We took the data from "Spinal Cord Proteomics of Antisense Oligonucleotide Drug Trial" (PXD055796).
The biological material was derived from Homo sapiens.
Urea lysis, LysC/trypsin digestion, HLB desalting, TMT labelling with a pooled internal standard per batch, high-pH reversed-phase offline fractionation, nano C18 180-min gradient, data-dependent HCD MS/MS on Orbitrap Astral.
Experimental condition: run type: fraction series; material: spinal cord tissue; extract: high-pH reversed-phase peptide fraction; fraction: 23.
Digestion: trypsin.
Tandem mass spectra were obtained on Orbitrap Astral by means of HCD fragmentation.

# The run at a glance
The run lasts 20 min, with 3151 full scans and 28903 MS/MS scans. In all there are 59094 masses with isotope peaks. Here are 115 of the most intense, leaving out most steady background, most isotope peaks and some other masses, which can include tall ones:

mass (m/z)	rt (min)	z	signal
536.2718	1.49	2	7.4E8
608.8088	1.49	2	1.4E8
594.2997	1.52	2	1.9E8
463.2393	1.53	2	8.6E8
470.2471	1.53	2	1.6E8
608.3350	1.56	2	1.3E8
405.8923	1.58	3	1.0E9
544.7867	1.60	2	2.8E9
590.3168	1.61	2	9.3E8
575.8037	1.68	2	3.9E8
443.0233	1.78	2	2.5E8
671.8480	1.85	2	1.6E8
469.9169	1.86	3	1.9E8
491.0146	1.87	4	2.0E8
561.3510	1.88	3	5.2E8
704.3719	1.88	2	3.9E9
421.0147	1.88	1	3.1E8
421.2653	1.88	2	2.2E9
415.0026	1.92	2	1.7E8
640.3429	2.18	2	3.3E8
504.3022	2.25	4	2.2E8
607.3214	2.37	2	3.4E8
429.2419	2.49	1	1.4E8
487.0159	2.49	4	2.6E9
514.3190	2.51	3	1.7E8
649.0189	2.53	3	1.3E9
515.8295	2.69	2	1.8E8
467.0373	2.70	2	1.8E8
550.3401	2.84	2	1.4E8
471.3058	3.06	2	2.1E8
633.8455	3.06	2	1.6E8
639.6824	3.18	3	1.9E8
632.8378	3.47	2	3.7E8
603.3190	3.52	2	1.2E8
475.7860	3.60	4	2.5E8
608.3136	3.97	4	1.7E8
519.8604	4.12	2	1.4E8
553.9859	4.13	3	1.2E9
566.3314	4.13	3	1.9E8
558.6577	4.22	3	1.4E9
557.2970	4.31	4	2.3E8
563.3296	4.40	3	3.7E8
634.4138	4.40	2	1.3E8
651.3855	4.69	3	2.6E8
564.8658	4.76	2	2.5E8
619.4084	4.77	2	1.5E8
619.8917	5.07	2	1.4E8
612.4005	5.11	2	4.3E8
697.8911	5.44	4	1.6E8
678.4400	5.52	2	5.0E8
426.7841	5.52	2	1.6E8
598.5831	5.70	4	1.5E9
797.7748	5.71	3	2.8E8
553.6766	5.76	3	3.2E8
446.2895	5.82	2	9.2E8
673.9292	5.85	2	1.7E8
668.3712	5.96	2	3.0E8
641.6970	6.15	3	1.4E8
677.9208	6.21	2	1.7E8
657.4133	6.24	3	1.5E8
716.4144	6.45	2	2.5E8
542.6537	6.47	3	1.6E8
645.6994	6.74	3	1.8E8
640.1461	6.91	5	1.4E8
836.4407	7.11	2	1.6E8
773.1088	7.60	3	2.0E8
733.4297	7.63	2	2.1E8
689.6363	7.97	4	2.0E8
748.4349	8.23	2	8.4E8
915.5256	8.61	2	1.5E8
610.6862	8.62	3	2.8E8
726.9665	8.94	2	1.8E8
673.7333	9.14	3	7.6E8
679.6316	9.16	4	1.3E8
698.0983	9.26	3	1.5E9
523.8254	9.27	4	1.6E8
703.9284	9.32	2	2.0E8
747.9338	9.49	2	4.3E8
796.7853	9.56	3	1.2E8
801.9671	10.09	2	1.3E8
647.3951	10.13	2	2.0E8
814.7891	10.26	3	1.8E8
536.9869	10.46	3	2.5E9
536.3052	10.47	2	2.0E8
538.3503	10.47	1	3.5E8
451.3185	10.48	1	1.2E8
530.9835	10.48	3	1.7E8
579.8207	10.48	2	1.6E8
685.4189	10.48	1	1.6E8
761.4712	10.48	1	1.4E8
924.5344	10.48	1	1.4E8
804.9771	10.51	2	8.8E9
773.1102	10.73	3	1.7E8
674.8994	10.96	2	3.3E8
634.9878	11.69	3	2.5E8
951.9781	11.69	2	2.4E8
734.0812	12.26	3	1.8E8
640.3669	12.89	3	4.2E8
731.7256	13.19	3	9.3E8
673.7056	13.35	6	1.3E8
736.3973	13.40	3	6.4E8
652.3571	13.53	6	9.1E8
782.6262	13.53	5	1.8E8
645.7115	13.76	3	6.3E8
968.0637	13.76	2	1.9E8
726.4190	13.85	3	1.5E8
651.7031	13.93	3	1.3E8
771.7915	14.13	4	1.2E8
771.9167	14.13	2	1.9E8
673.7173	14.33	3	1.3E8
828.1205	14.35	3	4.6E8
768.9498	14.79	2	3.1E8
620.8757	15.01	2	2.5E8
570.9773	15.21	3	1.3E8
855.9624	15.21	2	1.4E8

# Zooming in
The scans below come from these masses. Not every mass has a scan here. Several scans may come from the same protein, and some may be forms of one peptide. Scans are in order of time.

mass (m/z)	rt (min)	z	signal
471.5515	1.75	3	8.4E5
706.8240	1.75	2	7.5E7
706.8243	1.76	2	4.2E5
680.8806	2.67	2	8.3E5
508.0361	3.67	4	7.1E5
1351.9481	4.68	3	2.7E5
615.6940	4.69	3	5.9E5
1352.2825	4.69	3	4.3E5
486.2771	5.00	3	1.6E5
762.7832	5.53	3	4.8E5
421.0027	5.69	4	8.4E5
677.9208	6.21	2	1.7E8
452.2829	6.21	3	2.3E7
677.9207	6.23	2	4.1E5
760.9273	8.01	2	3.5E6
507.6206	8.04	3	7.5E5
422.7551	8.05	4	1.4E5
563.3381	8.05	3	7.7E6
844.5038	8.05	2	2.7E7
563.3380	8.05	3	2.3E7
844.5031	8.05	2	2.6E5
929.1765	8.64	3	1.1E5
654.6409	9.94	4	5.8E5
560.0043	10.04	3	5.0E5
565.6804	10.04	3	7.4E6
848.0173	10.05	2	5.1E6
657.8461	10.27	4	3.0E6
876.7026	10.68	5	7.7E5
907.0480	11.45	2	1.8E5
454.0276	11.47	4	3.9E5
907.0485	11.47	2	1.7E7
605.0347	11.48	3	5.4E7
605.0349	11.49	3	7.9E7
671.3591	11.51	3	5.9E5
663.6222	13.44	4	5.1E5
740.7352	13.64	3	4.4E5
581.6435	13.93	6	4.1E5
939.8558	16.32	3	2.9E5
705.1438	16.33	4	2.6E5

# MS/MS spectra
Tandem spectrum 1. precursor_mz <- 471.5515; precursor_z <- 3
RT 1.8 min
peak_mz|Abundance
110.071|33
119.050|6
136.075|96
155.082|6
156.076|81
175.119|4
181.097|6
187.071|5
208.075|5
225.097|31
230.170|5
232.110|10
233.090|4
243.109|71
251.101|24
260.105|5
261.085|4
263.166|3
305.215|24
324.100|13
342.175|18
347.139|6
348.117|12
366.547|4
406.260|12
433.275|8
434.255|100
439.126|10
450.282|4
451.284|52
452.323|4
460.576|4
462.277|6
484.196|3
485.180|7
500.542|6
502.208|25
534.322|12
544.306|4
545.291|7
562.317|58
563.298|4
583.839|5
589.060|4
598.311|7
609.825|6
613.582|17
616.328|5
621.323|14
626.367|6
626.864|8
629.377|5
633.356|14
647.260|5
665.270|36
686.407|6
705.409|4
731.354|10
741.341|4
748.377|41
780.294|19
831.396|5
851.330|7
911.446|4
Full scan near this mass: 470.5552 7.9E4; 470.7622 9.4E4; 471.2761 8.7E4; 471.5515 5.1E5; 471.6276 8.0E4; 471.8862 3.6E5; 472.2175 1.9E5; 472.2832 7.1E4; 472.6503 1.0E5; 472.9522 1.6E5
First choice: [TMTpro]-EQADYC[Carbamidomethyl]VSH, 99%
Interpreted peaks: {"110.07": "imm H", "136.08": "imm Y", "156.08": "y1", "187.07": "int. AD", "225.10": "y2-H2O", "232.11": "int. C[Carbamidomethyl]V-CO", "243.11": "y2", "260.11": "int. C[Carbamidomethyl]V", "305.22": "cleaved tag", "324.10": "int. YC[Carbamidomethyl]", "342.18": "y3", "347.14": "int. C[Carbamidomethyl]VS", "406.26": "a1", "434.26": "b1", "439.13": "int. DYC[Carbamidomethyl]", "484.20": "y4-H2O", "502.21": "y4", "534.32": "a2", "544.31": "b2-H2O", "545.29": "b2-NH3", "562.32": "b2", "616.33": "b3-NH3", "633.36": "b3", "647.26": "y5-H2O", "665.27": "y5", "731.35": "b4-NH3", "748.38": "b4", "780.29": "y6", "851.33": "y7", "911.45": "b5"}

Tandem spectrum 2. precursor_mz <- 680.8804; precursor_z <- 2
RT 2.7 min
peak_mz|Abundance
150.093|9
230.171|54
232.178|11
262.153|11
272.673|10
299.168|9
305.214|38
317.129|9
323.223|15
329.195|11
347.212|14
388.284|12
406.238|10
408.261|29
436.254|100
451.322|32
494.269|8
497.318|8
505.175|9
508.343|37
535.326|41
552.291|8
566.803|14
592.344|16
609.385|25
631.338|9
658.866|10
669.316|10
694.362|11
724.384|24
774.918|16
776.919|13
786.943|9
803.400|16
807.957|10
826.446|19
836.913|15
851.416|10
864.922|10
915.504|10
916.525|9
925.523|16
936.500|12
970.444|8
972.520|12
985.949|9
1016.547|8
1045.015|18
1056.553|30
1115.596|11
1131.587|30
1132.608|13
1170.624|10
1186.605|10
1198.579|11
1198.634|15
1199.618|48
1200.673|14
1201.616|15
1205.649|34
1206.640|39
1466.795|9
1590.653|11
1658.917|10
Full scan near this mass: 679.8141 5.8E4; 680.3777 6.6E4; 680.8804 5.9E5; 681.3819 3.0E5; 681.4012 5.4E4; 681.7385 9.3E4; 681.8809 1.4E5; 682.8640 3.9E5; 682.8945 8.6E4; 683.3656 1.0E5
First choice: [TMTpro]-MVGC[Carbamidomethyl]TGK[TMTpro], 99%
Interpreted peaks: {"305.21": "cleaved tag", "317.13": "int. VGC[Carbamidomethyl]", "408.26": "a1", "436.25": "b1", "451.32": "y1", "508.34": "y2", "535.33": "b2", "592.34": "b3", "609.39": "y3", "826.45": "y5", "925.52": "y6"}

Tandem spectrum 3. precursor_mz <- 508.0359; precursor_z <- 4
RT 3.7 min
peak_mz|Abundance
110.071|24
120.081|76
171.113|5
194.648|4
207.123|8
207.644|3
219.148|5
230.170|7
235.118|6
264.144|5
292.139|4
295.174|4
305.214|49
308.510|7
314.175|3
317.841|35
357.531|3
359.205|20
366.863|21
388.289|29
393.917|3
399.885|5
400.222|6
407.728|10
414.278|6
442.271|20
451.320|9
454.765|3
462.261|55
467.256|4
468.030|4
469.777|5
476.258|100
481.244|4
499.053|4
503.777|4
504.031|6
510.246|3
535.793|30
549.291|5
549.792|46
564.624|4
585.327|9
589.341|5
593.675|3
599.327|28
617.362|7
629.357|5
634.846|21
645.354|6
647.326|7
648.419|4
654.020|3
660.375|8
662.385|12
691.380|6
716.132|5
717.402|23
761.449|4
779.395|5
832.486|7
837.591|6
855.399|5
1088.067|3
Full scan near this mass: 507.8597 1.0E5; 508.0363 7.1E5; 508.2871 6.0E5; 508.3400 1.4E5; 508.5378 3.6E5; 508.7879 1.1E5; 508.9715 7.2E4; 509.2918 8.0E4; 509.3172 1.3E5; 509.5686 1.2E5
First choice: [TMTpro]-HFAGPHFVAVNN[Ammonia-loss]K[TMTpro], 35%; [TMTpro]-HFAGPHFVAVN[Ammonia-loss]NK[TMTpro], 35%
Interpreted peaks for the leading candidate: {"110.07": "imm H", "120.08": "imm F", "171.11": "int. VA", "207.12": "int. PH-CO", "235.12": "int. PH", "292.14": "int. GPH", "295.17": "b2++", "305.21": "cleaved tag", "317.84": "b6+++", "359.21": "b4++", "366.86": "b7+++", "399.89": "b8+++", "400.22": "b8+++ isotope", "407.73": "b5++", "414.28": "a1", "442.27": "b1", "451.32": "y1", "467.26": "b6-H2O++", "476.26": "b6++", "503.78": "precursor-NH3++++", "504.03": "precursor-NH3++++ isotope", "549.79": "b7++", "589.34": "b2", "599.33": "b8++", "634.85": "b9++", "645.35": "y3-NH3", "660.38": "b3", "662.39": "y3", "717.40": "b4", "761.45": "y4", "832.49": "y5"}

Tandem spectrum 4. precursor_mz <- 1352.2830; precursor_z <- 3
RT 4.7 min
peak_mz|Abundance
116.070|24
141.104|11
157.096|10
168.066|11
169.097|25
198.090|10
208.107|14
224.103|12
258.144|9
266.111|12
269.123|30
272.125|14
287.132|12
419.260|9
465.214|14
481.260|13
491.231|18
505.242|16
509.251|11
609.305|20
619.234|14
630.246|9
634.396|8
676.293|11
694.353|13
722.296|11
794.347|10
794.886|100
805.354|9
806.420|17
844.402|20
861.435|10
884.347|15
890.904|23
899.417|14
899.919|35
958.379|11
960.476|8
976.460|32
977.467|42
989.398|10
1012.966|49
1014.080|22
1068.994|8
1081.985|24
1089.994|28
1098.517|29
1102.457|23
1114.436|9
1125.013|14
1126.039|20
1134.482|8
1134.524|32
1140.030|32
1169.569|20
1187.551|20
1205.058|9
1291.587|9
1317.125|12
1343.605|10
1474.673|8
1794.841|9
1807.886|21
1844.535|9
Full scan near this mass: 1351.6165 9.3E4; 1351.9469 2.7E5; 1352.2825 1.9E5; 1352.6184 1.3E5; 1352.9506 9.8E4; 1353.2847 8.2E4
First choice: [TMTpro]-NAGNAEDPHTETQQPEATAAATSNPSSMTDTPGNPAAP isolated at M+2, 60%
Interpreted peaks: {"116.07": "y1", "169.10": "y2-H2O", "258.14": "y3", "269.12": "int. PGN", "272.13": "int. PSS", "419.26": "b1", "619.23": "int. PSSMTD", "844.40": "b6-NH3", "861.44": "b6", "890.90": "b14-NH3++", "899.42": "b14++", "899.92": "b14++ isotope", "976.46": "b7", "977.47": "b7 isotope", "1089.99": "b18-NH3++", "1098.52": "b18++", "1125.01": "b19-H2O++", "1205.06": "b21++"}

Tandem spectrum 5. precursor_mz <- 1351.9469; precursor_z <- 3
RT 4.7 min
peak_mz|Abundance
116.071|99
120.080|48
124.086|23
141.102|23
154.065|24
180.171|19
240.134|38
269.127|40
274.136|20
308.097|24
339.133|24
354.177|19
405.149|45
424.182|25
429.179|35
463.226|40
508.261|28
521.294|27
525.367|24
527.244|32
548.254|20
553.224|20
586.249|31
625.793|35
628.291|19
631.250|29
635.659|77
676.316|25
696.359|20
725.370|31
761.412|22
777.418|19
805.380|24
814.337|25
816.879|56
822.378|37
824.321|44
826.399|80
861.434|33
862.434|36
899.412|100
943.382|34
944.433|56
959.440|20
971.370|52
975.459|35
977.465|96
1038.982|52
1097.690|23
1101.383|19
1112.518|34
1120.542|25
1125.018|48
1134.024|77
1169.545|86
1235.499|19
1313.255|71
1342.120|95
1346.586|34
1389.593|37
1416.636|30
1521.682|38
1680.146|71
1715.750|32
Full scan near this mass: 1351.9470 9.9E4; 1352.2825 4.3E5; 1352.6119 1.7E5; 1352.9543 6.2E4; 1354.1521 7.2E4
First choice: [TMTpro]-NAGNAEDPHTETQQPEATAAATSNPSSMTDTPGNPAAP isolated at M+1, 55%
Interpreted peaks: {"116.07": "y1", "240.13": "y3-H2O", "354.18": "int. QQP", "861.43": "b6", "862.43": "b6 isotope", "899.41": "b14++", "959.44": "b7-NH3", "1038.98": "b17-H2O++", "1125.02": "b19-H2O++", "1134.02": "b19++", "1169.55": "b20++", "1715.75": "y18"}

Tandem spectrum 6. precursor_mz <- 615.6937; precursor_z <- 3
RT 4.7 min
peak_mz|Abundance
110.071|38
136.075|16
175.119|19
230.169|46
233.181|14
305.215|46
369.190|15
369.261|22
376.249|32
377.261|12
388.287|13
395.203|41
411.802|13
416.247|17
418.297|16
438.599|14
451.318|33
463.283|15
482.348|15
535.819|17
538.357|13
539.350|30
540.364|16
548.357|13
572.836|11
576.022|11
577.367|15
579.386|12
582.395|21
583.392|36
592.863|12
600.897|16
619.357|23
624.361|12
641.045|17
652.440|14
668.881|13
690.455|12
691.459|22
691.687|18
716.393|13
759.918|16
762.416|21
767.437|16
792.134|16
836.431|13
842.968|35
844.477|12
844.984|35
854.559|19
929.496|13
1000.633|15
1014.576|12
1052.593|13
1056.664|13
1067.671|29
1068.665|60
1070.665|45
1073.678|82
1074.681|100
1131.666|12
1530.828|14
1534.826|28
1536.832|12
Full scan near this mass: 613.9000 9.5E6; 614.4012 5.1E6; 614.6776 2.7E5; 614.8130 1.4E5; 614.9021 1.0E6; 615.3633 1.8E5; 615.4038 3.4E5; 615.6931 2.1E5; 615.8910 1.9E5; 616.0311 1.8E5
First choice: [TMTpro]-K[TMTpro]LLVGSEDYGR, 90%
Interpreted peaks: {"136.08": "imm Y", "175.12": "y1", "305.22": "cleaved tag", "369.26": "b1++", "395.20": "y3", "482.35": "b3++"}

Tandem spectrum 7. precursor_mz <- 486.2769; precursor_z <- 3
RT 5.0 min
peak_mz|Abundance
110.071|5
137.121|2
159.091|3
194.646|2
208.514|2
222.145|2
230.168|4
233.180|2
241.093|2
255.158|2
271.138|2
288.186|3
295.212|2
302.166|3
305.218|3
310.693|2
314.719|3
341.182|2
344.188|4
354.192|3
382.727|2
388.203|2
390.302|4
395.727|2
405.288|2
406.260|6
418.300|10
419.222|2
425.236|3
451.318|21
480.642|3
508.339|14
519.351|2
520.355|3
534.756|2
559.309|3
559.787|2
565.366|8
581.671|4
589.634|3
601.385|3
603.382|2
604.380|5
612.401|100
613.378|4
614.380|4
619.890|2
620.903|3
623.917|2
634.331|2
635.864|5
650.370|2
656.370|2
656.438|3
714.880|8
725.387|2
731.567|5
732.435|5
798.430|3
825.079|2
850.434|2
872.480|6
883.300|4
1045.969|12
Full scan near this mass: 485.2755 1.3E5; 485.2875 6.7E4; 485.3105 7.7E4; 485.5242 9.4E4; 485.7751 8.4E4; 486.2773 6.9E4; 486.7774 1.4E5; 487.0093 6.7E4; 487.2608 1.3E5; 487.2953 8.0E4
First choice: [TMTpro]-IWQC[Carbamidomethyl]GGK[TMTpro], 99%
Interpreted peaks: {"159.09": "imm W", "390.30": "a1", "418.30": "b1", "451.32": "y1", "508.34": "y2", "565.37": "y3", "604.38": "b2", "725.39": "y4", "732.44": "b3"}

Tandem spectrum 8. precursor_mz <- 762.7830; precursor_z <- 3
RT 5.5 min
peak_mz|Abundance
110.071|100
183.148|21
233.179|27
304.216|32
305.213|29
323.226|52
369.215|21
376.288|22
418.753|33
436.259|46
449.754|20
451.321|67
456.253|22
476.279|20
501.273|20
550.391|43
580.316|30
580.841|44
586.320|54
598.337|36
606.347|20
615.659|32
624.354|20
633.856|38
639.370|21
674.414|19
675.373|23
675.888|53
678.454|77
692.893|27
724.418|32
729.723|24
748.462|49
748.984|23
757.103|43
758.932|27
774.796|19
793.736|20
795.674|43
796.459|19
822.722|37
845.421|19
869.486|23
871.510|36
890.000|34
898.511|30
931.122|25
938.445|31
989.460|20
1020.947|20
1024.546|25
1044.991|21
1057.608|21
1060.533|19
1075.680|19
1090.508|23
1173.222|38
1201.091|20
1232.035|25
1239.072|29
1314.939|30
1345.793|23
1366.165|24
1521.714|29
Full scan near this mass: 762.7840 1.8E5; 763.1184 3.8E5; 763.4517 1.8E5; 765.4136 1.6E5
First choice: [TMTpro]-LQQSHPLSATQIQVK[TMTpro], 99%
Interpreted peaks: {"110.07": "imm H", "305.21": "cleaved tag", "369.22": "int. PLSA", "449.75": "b5++", "451.32": "y1", "550.39": "y2", "580.84": "y8-H2O++", "598.34": "b8++", "633.86": "b9++", "674.41": "b3", "675.37": "b10-H2O++", "678.45": "y3", "757.10": "precursor-NH3+++", "898.51": "b5"}

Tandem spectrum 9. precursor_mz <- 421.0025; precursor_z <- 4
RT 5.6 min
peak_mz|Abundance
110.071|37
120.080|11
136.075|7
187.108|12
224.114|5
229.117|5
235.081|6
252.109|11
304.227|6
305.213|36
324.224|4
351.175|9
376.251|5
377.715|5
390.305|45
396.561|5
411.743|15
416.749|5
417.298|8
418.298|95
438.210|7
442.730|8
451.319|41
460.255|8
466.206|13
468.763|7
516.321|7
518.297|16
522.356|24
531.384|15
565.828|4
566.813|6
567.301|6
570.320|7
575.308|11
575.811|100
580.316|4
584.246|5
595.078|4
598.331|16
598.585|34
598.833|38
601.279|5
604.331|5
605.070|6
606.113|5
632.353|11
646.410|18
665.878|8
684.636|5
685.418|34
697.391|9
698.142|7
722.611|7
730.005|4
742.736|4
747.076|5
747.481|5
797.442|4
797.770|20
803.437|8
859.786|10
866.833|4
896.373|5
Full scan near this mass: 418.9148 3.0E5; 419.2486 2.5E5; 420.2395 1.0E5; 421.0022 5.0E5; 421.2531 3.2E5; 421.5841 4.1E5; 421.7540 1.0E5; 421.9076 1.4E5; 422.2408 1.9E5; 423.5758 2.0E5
First choice: [TMTpro]-LIDVNHYAK[TMTpro], 99%
Interpreted peaks: {"110.07": "imm H", "136.08": "imm Y", "224.11": "int. NH-CO", "229.12": "int. ID", "252.11": "int. NH", "305.21": "cleaved tag", "351.18": "int. VNH", "390.31": "a1", "411.74": "y4++", "416.75": "precursor-NH3++++", "418.30": "b1", "451.32": "y1", "460.26": "y5-NH3++", "466.21": "int. DVNH", "468.76": "y5++", "518.30": "y6++", "522.36": "y2", "531.38": "b2", "567.30": "y7-NH3++", "575.81": "y7++", "632.35": "y8++", "646.41": "b3", "685.42": "y3"}

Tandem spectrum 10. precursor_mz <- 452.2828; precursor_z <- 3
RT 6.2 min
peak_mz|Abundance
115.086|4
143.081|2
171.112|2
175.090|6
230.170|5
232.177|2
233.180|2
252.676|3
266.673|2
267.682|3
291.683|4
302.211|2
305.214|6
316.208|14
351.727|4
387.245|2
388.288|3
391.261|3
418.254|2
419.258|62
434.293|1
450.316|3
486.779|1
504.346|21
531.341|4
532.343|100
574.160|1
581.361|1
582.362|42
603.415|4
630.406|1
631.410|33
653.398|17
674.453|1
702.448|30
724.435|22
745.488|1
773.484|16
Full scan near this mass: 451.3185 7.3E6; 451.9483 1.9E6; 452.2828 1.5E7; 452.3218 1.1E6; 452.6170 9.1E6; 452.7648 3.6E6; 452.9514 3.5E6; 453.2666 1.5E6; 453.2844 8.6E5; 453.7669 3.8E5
First choice: [TMTpro]-NIVAAMK[TMTpro], 99%
Interpreted peaks: {"115.09": "int. AA-CO", "143.08": "int. AA", "171.11": "int. VA", "291.68": "y2++", "305.21": "cleaved tag", "391.26": "a1", "419.26": "b1", "434.29": "y1-NH3", "504.35": "a2", "532.34": "b2", "582.36": "y2", "603.42": "a3", "631.41": "b3", "653.40": "y3", "674.45": "a4", "702.45": "b4", "724.44": "y4", "745.49": "a5", "773.48": "b5"}

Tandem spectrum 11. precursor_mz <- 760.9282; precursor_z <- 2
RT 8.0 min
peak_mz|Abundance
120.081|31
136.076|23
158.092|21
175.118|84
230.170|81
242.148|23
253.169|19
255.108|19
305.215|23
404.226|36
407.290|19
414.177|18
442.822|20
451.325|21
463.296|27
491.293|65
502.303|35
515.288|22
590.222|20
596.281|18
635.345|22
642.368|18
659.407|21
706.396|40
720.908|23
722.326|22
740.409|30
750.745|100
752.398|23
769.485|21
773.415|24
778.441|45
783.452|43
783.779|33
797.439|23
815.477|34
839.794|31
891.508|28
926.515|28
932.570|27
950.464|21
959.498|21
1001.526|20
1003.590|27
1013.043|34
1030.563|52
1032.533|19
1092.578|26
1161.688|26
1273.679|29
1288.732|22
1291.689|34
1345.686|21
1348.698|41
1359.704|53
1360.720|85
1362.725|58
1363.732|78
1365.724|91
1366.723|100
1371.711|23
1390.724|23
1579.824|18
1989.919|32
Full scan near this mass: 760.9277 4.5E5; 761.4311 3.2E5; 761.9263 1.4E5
First choice: [TMTpro]-WSQLLANSAAR, 99%
Interpreted peaks: {"158.09": "y1-NH3", "175.12": "y1", "305.22": "cleaved tag", "404.23": "y4", "463.30": "a1", "491.29": "b1", "706.40": "b3", "815.48": "y8", "926.52": "y9-NH3", "932.57": "b5", "1003.59": "b6", "1030.56": "y10"}

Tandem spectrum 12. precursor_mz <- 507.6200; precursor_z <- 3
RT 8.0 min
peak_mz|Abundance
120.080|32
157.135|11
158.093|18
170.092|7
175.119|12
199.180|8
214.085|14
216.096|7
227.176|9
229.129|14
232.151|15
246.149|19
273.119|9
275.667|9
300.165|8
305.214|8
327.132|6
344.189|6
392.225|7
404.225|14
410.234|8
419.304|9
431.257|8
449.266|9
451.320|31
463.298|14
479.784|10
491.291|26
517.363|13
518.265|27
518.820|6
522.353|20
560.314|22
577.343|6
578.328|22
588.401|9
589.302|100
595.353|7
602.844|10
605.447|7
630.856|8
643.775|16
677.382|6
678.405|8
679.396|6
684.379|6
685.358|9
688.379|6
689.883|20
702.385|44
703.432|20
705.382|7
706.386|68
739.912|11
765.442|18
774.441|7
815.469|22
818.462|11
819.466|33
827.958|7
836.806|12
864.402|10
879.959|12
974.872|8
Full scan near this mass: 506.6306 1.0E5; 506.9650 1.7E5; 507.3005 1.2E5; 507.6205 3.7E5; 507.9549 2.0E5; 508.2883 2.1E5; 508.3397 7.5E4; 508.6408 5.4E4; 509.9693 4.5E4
The same neutral mass as scan 11, at another charge and at about the same time. Shared peaks include that scan's b1, b3, y1, y4 and y8.
First choice: [TMTpro]-WSQLLANSAAR, 99%
Interpreted peaks: {"158.09": "y1-NH3", "175.12": "y1", "199.18": "int. LL-CO", "216.10": "int. SQ", "227.18": "int. LL", "229.13": "y2-NH3", "273.12": "int. ANS", "300.17": "y3-NH3", "305.21": "cleaved tag", "344.19": "y10+++", "404.23": "y4", "463.30": "a1", "491.29": "b1", "518.27": "y5", "560.31": "b2-H2O", "578.33": "b2", "589.30": "y6", "684.38": "y7-H2O", "685.36": "y7-NH3", "688.38": "b3-H2O", "702.39": "y7", "706.39": "b3", "815.47": "y8", "819.47": "b4"}

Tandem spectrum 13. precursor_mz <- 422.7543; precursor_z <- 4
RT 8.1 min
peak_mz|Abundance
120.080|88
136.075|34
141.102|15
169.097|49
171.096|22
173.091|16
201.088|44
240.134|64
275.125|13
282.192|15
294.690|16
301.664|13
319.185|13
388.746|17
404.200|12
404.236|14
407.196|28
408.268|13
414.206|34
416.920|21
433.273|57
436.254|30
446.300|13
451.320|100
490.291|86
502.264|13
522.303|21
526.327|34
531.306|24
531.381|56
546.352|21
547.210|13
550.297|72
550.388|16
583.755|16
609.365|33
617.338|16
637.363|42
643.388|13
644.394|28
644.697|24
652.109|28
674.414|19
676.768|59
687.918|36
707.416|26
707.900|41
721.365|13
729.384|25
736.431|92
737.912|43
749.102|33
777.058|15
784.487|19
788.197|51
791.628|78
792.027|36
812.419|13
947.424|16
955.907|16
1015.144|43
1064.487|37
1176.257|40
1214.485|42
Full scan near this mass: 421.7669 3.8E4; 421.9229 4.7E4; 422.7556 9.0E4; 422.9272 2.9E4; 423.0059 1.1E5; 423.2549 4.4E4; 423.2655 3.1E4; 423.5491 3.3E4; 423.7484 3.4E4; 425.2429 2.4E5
First choice: [TMTpro]-QGFVPAAYVK[TMTpro], 99%
Interpreted peaks: {"120.08": "imm F", "136.08": "imm Y", "240.13": "int. PAA", "433.27": "b1", "451.32": "y1", "490.29": "b2", "502.26": "int. PAAYV", "526.33": "y7++", "550.39": "y2", "609.37": "a3", "637.36": "b3", "736.43": "b4", "784.49": "y4"}

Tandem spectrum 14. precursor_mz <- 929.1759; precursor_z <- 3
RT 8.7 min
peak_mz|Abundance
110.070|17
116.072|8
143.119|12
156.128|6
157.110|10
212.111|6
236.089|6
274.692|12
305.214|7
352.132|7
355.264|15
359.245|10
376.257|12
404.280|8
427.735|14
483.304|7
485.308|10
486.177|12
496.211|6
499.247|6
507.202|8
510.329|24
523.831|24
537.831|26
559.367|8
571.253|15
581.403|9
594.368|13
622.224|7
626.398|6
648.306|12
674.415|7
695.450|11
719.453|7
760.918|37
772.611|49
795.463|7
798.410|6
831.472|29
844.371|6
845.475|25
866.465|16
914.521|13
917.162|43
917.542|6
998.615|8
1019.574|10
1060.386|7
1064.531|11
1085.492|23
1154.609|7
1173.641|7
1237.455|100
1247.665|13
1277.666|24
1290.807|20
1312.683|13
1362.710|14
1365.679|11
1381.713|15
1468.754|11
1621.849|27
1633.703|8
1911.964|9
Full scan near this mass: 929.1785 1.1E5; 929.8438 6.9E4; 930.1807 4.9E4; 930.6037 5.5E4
First choice: [TMTpro]-K[TMTpro]HEALMSDLSAYGSSIQALR, 65%
Interpreted peaks: {"110.07": "imm H", "157.11": "y1-H2O", "305.21": "cleaved tag", "359.25": "y3", "537.83": "b4++", "594.37": "b5++", "760.92": "b8++", "831.47": "y8", "1247.67": "y12-H2O", "1362.71": "y13-H2O", "1911.96": "y18"}

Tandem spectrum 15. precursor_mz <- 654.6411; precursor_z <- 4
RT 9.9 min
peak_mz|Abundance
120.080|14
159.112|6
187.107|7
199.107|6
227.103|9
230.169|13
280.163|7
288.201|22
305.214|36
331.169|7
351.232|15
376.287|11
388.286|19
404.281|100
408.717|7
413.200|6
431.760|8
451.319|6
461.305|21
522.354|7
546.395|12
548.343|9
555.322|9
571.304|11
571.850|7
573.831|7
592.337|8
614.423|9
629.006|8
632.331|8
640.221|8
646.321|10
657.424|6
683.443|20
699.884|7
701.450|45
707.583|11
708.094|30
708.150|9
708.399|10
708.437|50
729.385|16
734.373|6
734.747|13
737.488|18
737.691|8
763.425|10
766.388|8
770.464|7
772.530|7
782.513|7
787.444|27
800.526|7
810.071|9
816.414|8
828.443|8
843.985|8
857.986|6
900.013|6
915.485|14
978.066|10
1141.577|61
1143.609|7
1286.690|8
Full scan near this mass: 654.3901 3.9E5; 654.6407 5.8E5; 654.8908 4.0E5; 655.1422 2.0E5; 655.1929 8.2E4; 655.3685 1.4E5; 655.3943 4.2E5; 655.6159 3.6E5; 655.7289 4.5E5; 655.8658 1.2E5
First choice: [TMTpro]-VPLSVQLK[TMTpro]PEVSPTQDIR isolated at M+1, 99%
Interpreted peaks: {"159.11": "int. SV-CO", "187.11": "int. SV", "199.11": "int. PT", "227.10": "int. PE", "288.20": "y2", "305.21": "cleaved tag", "376.29": "a1", "404.28": "b1", "408.72": "y7++", "413.20": "int. PEVS", "546.40": "int. LK[TMTpro]", "614.42": "b3", "632.33": "y5", "683.44": "b4-H2O", "701.45": "b4", "729.39": "y6", "737.49": "b8++", "782.51": "b5-H2O", "787.44": "y11++", "800.53": "b5", "816.41": "y7", "843.99": "y12++", "915.49": "y8", "1141.58": "y10"}

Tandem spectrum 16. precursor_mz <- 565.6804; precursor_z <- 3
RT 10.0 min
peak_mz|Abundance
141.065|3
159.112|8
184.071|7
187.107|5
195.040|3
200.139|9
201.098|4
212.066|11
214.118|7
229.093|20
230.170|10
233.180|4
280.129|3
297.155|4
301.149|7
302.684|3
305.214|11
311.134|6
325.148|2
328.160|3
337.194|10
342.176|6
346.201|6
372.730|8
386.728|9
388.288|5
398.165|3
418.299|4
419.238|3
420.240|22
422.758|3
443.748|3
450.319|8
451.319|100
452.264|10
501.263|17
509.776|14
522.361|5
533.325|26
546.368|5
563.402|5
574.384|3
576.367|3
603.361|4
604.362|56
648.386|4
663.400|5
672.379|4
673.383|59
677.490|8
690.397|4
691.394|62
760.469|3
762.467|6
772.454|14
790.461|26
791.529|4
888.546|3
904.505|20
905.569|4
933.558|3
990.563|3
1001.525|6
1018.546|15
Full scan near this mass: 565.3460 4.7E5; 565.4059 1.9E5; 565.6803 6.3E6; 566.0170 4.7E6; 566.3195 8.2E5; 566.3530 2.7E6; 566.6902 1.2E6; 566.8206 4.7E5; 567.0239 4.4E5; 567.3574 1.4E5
First choice: [TMTpro]-DLASVNNLLK[TMTpro], 99%
Interpreted peaks: {"159.11": "int. SV-CO", "187.11": "int. SV", "201.10": "int. NN-CO", "214.12": "int. VN", "229.09": "int. NN", "301.15": "int. SVN", "305.21": "cleaved tag", "328.16": "int. VNN", "342.18": "int. NNL", "420.24": "b1", "451.32": "y1", "533.33": "b2", "576.37": "a3", "604.36": "b3", "663.40": "a4", "673.38": "b4-H2O", "677.49": "y3", "691.39": "b4", "762.47": "a5", "772.45": "b5-H2O", "790.46": "b5", "791.53": "y4", "888.55": "y5-NH3", "904.51": "b6", "905.57": "y5", "1001.53": "b7-NH3", "1018.55": "b7"}

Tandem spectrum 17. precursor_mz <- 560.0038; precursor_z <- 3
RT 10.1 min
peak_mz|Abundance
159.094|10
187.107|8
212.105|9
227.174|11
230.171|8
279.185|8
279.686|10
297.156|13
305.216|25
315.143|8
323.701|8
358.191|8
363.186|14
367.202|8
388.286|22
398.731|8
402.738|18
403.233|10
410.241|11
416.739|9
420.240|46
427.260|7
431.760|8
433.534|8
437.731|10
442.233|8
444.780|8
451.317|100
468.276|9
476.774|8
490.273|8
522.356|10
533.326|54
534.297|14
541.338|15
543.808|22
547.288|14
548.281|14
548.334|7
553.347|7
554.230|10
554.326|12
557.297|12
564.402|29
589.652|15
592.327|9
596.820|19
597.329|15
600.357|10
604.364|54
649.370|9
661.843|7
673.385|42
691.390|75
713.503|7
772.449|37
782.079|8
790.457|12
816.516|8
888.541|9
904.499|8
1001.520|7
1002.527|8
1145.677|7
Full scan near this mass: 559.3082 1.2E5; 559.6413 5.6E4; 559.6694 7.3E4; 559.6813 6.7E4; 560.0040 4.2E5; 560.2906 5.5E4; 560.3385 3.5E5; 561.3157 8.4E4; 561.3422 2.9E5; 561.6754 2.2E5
Relative to scan 16, this peptide measures about 17.03 Da lighter. The peaks in common include scan 16's b1, b2, b3, b4, b5, b6 and y1. Shifted by that mass: scan 16's b7 to 1001.52, y5 to 888.54.
First choice: [TMTpro]-DLASVNN[Ammonia-loss]LLK[TMTpro], 70%; [TMTpro]-DLASVN[Ammonia-loss]NLLK[TMTpro], 5%
Interpreted peaks for the leading candidate: {"187.11": "int. SV", "227.17": "int. LL", "420.24": "b1", "444.78": "y5++", "451.32": "y1", "533.33": "b2", "554.33": "precursor-NH3+++", "564.40": "y2", "604.36": "b3", "673.39": "b4-H2O", "691.39": "b4", "772.45": "b5-H2O", "790.46": "b5", "888.54": "y5", "904.50": "b6", "1001.52": "b7", "1002.53": "b7 isotope", "1145.68": "y8"}

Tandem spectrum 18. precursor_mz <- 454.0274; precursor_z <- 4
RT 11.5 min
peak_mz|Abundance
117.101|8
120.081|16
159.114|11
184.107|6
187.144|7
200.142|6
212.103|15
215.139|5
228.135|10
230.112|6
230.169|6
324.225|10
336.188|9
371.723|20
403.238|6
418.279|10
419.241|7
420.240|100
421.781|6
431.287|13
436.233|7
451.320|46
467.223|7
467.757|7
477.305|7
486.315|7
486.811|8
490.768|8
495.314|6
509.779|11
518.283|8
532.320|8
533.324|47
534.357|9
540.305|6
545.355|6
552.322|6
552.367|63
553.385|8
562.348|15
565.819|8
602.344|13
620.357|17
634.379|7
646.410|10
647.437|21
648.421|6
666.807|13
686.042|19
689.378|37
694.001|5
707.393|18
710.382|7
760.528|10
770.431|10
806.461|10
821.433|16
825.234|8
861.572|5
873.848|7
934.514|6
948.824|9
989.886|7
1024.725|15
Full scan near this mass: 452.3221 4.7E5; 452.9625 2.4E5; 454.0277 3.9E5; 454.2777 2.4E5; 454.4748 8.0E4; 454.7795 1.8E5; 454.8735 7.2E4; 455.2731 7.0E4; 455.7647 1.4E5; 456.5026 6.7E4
First choice: [TMTpro]-DLSSVQTLLTK[TMTpro], 99%
Interpreted peaks: {"187.14": "int. TL-CO", "212.10": "int. QT-H2O", "215.14": "int. TL", "228.14": "int. VQ", "230.11": "int. QT", "324.23": "y3-H2O++", "420.24": "b1", "431.29": "y5-H2O++", "451.32": "y1", "495.31": "y6-H2O++", "533.32": "b2", "534.36": "y2-H2O", "552.37": "y2", "602.34": "b3-H2O", "620.36": "b3", "647.44": "y3-H2O", "648.42": "y3-NH3", "689.38": "b4-H2O", "707.39": "b4", "760.53": "y4-H2O", "806.46": "b5", "861.57": "y5-H2O", "934.51": "b6"}

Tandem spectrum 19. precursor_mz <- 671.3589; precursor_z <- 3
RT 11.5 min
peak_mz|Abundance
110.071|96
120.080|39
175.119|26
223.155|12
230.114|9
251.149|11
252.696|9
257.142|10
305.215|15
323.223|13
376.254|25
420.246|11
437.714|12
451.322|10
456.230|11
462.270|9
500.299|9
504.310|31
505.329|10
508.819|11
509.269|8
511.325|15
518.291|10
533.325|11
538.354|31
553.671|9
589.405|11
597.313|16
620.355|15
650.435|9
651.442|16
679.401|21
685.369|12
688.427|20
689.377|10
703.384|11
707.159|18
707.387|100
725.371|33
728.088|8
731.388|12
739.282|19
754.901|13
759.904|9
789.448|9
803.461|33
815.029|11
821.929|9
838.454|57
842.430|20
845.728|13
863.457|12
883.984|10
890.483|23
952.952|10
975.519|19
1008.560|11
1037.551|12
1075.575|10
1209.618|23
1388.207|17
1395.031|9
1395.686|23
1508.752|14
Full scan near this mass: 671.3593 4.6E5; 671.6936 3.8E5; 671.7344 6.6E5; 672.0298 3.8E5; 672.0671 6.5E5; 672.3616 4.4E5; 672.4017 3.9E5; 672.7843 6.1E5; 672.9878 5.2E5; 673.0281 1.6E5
First choice: [TMTpro]-AQLADSFHLQQFFR, 99%
Interpreted peaks: {"110.07": "imm H", "120.08": "imm F", "175.12": "y1", "223.16": "int. HL-CO", "251.15": "int. HL", "305.22": "cleaved tag", "376.25": "b1", "504.31": "b2", "589.41": "a3", "597.31": "y4", "688.43": "b4", "725.37": "y5", "803.46": "b5", "838.45": "y6", "890.48": "b6", "975.52": "y7", "1037.55": "b7", "1209.62": "y9", "1395.69": "y11", "1508.75": "y12"}

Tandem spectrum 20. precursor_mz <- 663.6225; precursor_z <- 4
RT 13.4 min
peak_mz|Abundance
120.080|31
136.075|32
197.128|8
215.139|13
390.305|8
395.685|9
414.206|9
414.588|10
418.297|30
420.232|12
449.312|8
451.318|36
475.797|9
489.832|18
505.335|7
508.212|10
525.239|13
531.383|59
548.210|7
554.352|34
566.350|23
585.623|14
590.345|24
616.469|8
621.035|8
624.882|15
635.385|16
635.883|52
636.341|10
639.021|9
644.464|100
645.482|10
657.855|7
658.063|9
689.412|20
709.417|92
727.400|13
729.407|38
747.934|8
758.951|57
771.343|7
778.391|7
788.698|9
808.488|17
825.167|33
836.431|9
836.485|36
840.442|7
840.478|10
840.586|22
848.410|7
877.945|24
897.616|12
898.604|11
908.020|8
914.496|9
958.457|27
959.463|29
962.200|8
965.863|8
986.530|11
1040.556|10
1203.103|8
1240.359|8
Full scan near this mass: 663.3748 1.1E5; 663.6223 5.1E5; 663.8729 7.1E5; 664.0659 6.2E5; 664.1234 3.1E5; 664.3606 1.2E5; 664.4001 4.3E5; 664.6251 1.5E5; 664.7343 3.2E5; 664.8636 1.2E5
First choice: [TMTpro]-LILPVGPAGGNQMLEQYDK[TMTpro], 99%
Interpreted peaks: {"136.08": "imm Y", "390.31": "a1", "418.30": "b1", "420.23": "y4-H2O++", "451.32": "y1", "525.24": "int. PAGGNQ", "531.38": "b2", "566.35": "y2", "616.47": "a3", "644.46": "b3", "729.41": "y3", "840.44": "y4-NH3", "840.59": "b5", "877.95": "y13++", "897.62": "b6", "986.53": "y5"}

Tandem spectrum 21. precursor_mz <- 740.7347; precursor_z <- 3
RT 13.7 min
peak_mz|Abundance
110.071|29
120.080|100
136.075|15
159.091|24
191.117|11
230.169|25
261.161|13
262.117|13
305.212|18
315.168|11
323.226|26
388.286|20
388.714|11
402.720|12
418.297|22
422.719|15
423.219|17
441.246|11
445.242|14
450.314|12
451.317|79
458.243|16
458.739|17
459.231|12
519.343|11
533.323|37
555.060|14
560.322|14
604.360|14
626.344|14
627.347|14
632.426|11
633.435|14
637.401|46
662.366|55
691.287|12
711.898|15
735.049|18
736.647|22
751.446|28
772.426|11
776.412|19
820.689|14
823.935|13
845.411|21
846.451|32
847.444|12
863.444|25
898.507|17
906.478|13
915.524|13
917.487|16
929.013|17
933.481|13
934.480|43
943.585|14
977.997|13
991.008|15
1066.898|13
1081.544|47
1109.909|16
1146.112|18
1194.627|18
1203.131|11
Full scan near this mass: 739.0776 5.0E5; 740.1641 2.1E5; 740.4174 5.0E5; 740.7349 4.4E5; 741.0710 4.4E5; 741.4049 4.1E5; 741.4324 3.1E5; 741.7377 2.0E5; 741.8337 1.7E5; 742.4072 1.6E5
First choice: [TMTpro]-LDENSAFLQFNWK[TMTpro], 99%
Interpreted peaks: {"120.08": "imm F", "159.09": "imm W", "261.16": "int. FL", "262.12": "int. FN", "305.21": "cleaved tag", "418.30": "b1", "441.25": "y4-NH3++", "451.32": "y1", "533.32": "b2", "637.40": "y2", "662.37": "b3", "735.05": "precursor-NH3+++", "751.45": "y3", "776.41": "b4", "863.44": "b5", "898.51": "y4", "906.48": "a6", "934.48": "b6", "1081.54": "b7", "1194.63": "b8"}

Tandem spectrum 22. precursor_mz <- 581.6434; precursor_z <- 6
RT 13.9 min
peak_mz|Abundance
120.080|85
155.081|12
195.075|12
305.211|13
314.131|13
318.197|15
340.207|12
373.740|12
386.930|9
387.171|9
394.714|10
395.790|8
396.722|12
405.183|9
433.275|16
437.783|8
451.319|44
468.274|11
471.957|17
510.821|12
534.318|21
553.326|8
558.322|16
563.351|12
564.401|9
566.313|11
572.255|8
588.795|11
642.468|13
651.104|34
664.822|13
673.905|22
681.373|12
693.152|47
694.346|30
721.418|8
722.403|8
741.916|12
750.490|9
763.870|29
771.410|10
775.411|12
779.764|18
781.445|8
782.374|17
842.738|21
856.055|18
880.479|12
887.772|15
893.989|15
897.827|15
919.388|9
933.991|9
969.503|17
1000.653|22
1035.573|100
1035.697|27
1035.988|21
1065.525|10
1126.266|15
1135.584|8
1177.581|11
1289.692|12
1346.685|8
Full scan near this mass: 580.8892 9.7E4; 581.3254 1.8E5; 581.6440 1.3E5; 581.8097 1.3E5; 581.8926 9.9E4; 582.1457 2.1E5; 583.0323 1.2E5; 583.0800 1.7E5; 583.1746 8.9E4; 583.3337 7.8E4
First choice: [TMTpro]-AGTFQAFEQFGQQLLAHGHYASPEIK[TMTpro] isolated at M+1, 55%
Interpreted peaks: {"120.08": "imm F", "305.21": "cleaved tag", "433.28": "b2", "451.32": "y1", "534.32": "b3", "564.40": "y2", "880.48": "b6"}

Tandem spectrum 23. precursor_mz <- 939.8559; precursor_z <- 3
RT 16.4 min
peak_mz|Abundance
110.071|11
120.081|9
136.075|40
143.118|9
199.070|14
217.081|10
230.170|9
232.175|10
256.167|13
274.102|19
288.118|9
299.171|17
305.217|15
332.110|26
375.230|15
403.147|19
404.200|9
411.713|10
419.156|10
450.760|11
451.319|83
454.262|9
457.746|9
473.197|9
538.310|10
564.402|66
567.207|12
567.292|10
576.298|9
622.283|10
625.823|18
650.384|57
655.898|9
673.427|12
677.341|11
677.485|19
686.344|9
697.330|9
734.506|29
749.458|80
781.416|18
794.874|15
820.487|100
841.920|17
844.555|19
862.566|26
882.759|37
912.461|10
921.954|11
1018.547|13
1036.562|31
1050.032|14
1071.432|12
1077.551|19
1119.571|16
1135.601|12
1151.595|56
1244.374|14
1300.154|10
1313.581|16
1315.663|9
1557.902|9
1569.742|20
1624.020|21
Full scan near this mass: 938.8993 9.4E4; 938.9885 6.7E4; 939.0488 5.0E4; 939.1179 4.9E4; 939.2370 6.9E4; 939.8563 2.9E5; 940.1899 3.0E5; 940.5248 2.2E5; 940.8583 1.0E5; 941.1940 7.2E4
First choice: [TMTpro]-MTLVASEDYGDTLAAIQGLLK[TMTpro], 99%
Interpreted peaks: {"136.08": "imm Y", "199.07": "int. SE-H2O", "217.08": "int. SE", "256.17": "int. LAA", "274.10": "int. GDT", "288.12": "int. ASE", "299.17": "int. IQG", "332.11": "int. SED", "403.15": "int. ASED", "451.32": "y1", "564.40": "y2", "650.38": "b3", "677.49": "y3", "734.51": "y4", "749.46": "b4", "820.49": "b5", "862.57": "y5", "1018.55": "b7-H2O", "1036.56": "b7", "1151.60": "b8", "1569.74": "b12-H2O"}

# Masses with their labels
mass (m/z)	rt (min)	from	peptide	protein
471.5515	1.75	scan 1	[TMTpro]-EQADYC[Carbamidomethyl]VSH	SPTAN1
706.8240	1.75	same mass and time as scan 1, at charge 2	[TMTpro]-EQADYC[Carbamidomethyl]VSH	SPTAN1
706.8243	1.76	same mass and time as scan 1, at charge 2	[TMTpro]-EQADYC[Carbamidomethyl]VSH	SPTAN1
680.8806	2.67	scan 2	[TMTpro]-MVGC[Carbamidomethyl]TGK[TMTpro]	PCMT1
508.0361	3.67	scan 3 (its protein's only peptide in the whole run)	[TMTpro]-HFAGPHFVAVNN[Ammonia-loss]K[TMTpro] (only a guess)	TRIM3, if the peptide is right (rests on one peptide)
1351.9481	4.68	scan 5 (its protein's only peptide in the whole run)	[TMTpro]-NAGNAEDPHTETQQPEATAAATSNPSSMTDTPGNPAAP isolated at M+1 (uncertain)	BAG3, if the peptide is right (rests on one peptide)
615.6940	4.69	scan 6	[TMTpro]-K[TMTpro]LLVGSEDYGR	SPTAN1
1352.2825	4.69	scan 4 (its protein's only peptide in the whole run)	[TMTpro]-NAGNAEDPHTETQQPEATAAATSNPSSMTDTPGNPAAP isolated at M+2 (uncertain)	BAG3, if the peptide is right (rests on one peptide)
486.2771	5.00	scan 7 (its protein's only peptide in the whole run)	[TMTpro]-IWQC[Carbamidomethyl]GGK[TMTpro]	GALNT7 (rests on one peptide)
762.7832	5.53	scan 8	[TMTpro]-LQQSHPLSATQIQVK[TMTpro]	SPTAN1
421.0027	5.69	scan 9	[TMTpro]-LIDVNHYAK[TMTpro]	SPTAN1
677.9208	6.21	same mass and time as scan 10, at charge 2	[TMTpro]-NIVAAMK[TMTpro]	BLVRB
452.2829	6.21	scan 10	[TMTpro]-NIVAAMK[TMTpro]	BLVRB
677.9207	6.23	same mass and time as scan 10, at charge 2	[TMTpro]-NIVAAMK[TMTpro]	BLVRB
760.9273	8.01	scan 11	[TMTpro]-WSQLLANSAAR	SPTAN1
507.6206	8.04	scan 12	[TMTpro]-WSQLLANSAAR	SPTAN1
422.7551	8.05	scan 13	[TMTpro]-QGFVPAAYVK[TMTpro]	SPTAN1
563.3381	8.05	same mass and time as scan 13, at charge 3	[TMTpro]-QGFVPAAYVK[TMTpro]	SPTAN1
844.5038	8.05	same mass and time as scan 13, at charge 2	[TMTpro]-QGFVPAAYVK[TMTpro]	SPTAN1
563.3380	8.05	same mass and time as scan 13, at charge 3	[TMTpro]-QGFVPAAYVK[TMTpro]	SPTAN1
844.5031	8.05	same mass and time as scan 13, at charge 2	[TMTpro]-QGFVPAAYVK[TMTpro]	SPTAN1
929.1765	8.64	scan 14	[TMTpro]-K[TMTpro]HEALMSDLSAYGSSIQALR (uncertain)	SPTAN1, if the peptide is right
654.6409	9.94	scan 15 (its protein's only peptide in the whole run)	[TMTpro]-VPLSVQLK[TMTpro]PEVSPTQDIR isolated at M+1	RBCK1 (rests on one peptide)
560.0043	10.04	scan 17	[TMTpro]-DLASVNN[Ammonia-loss]LLK[TMTpro] (uncertain)	SPTAN1, if the peptide is right
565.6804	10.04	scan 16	[TMTpro]-DLASVNNLLK[TMTpro]	SPTAN1
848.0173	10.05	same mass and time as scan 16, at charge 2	[TMTpro]-DLASVNNLLK[TMTpro]	SPTAN1
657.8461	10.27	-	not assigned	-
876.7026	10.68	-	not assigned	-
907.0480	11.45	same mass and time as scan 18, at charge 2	[TMTpro]-DLSSVQTLLTK[TMTpro]	SPTAN1
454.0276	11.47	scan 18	[TMTpro]-DLSSVQTLLTK[TMTpro]	SPTAN1
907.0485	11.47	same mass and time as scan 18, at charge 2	[TMTpro]-DLSSVQTLLTK[TMTpro]	SPTAN1
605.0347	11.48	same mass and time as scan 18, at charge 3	[TMTpro]-DLSSVQTLLTK[TMTpro]	SPTAN1
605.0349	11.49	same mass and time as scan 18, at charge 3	[TMTpro]-DLSSVQTLLTK[TMTpro]	SPTAN1
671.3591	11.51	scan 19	[TMTpro]-AQLADSFHLQQFFR	SPTAN1
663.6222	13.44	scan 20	[TMTpro]-LILPVGPAGGNQMLEQYDK[TMTpro]	PCMT1
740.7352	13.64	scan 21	[TMTpro]-LDENSAFLQFNWK[TMTpro]	SPTAN1
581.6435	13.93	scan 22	[TMTpro]-AGTFQAFEQFGQQLLAHGHYASPEIK[TMTpro] isolated at M+1 (uncertain)	SPTAN1, if the peptide is right
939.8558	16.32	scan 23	[TMTpro]-MTLVASEDYGDTLAAIQGLLK[TMTpro]	SPTAN1
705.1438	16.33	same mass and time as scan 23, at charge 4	[TMTpro]-MTLVASEDYGDTLAAIQGLLK[TMTpro]	SPTAN1

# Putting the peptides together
- Scans 1, 6, 8, 9, 11, 12, 13, 16, 18, 19, 21 and 23: 11 peptides of Spectrin alpha chain, non-erythrocytic 1 (SPTAN1, Q13813). These scans cover residues 321-335, 567-580, 638-646, 1013-1022, 1689-1698, 1784-1794, 1890-1910, 1972-1984, 2007-2017, 2065-2075 and 2436-2444 of its 2472 residues. Scans 14, 17 and 22 may belong here too.
- Scans 2 and 20: 2 peptides of Protein-L-isoaspartate(D-aspartate) O-methyltransferase (PCMT1, P22061). These scans cover residues 99-105 and 179-197 of its 227 residues.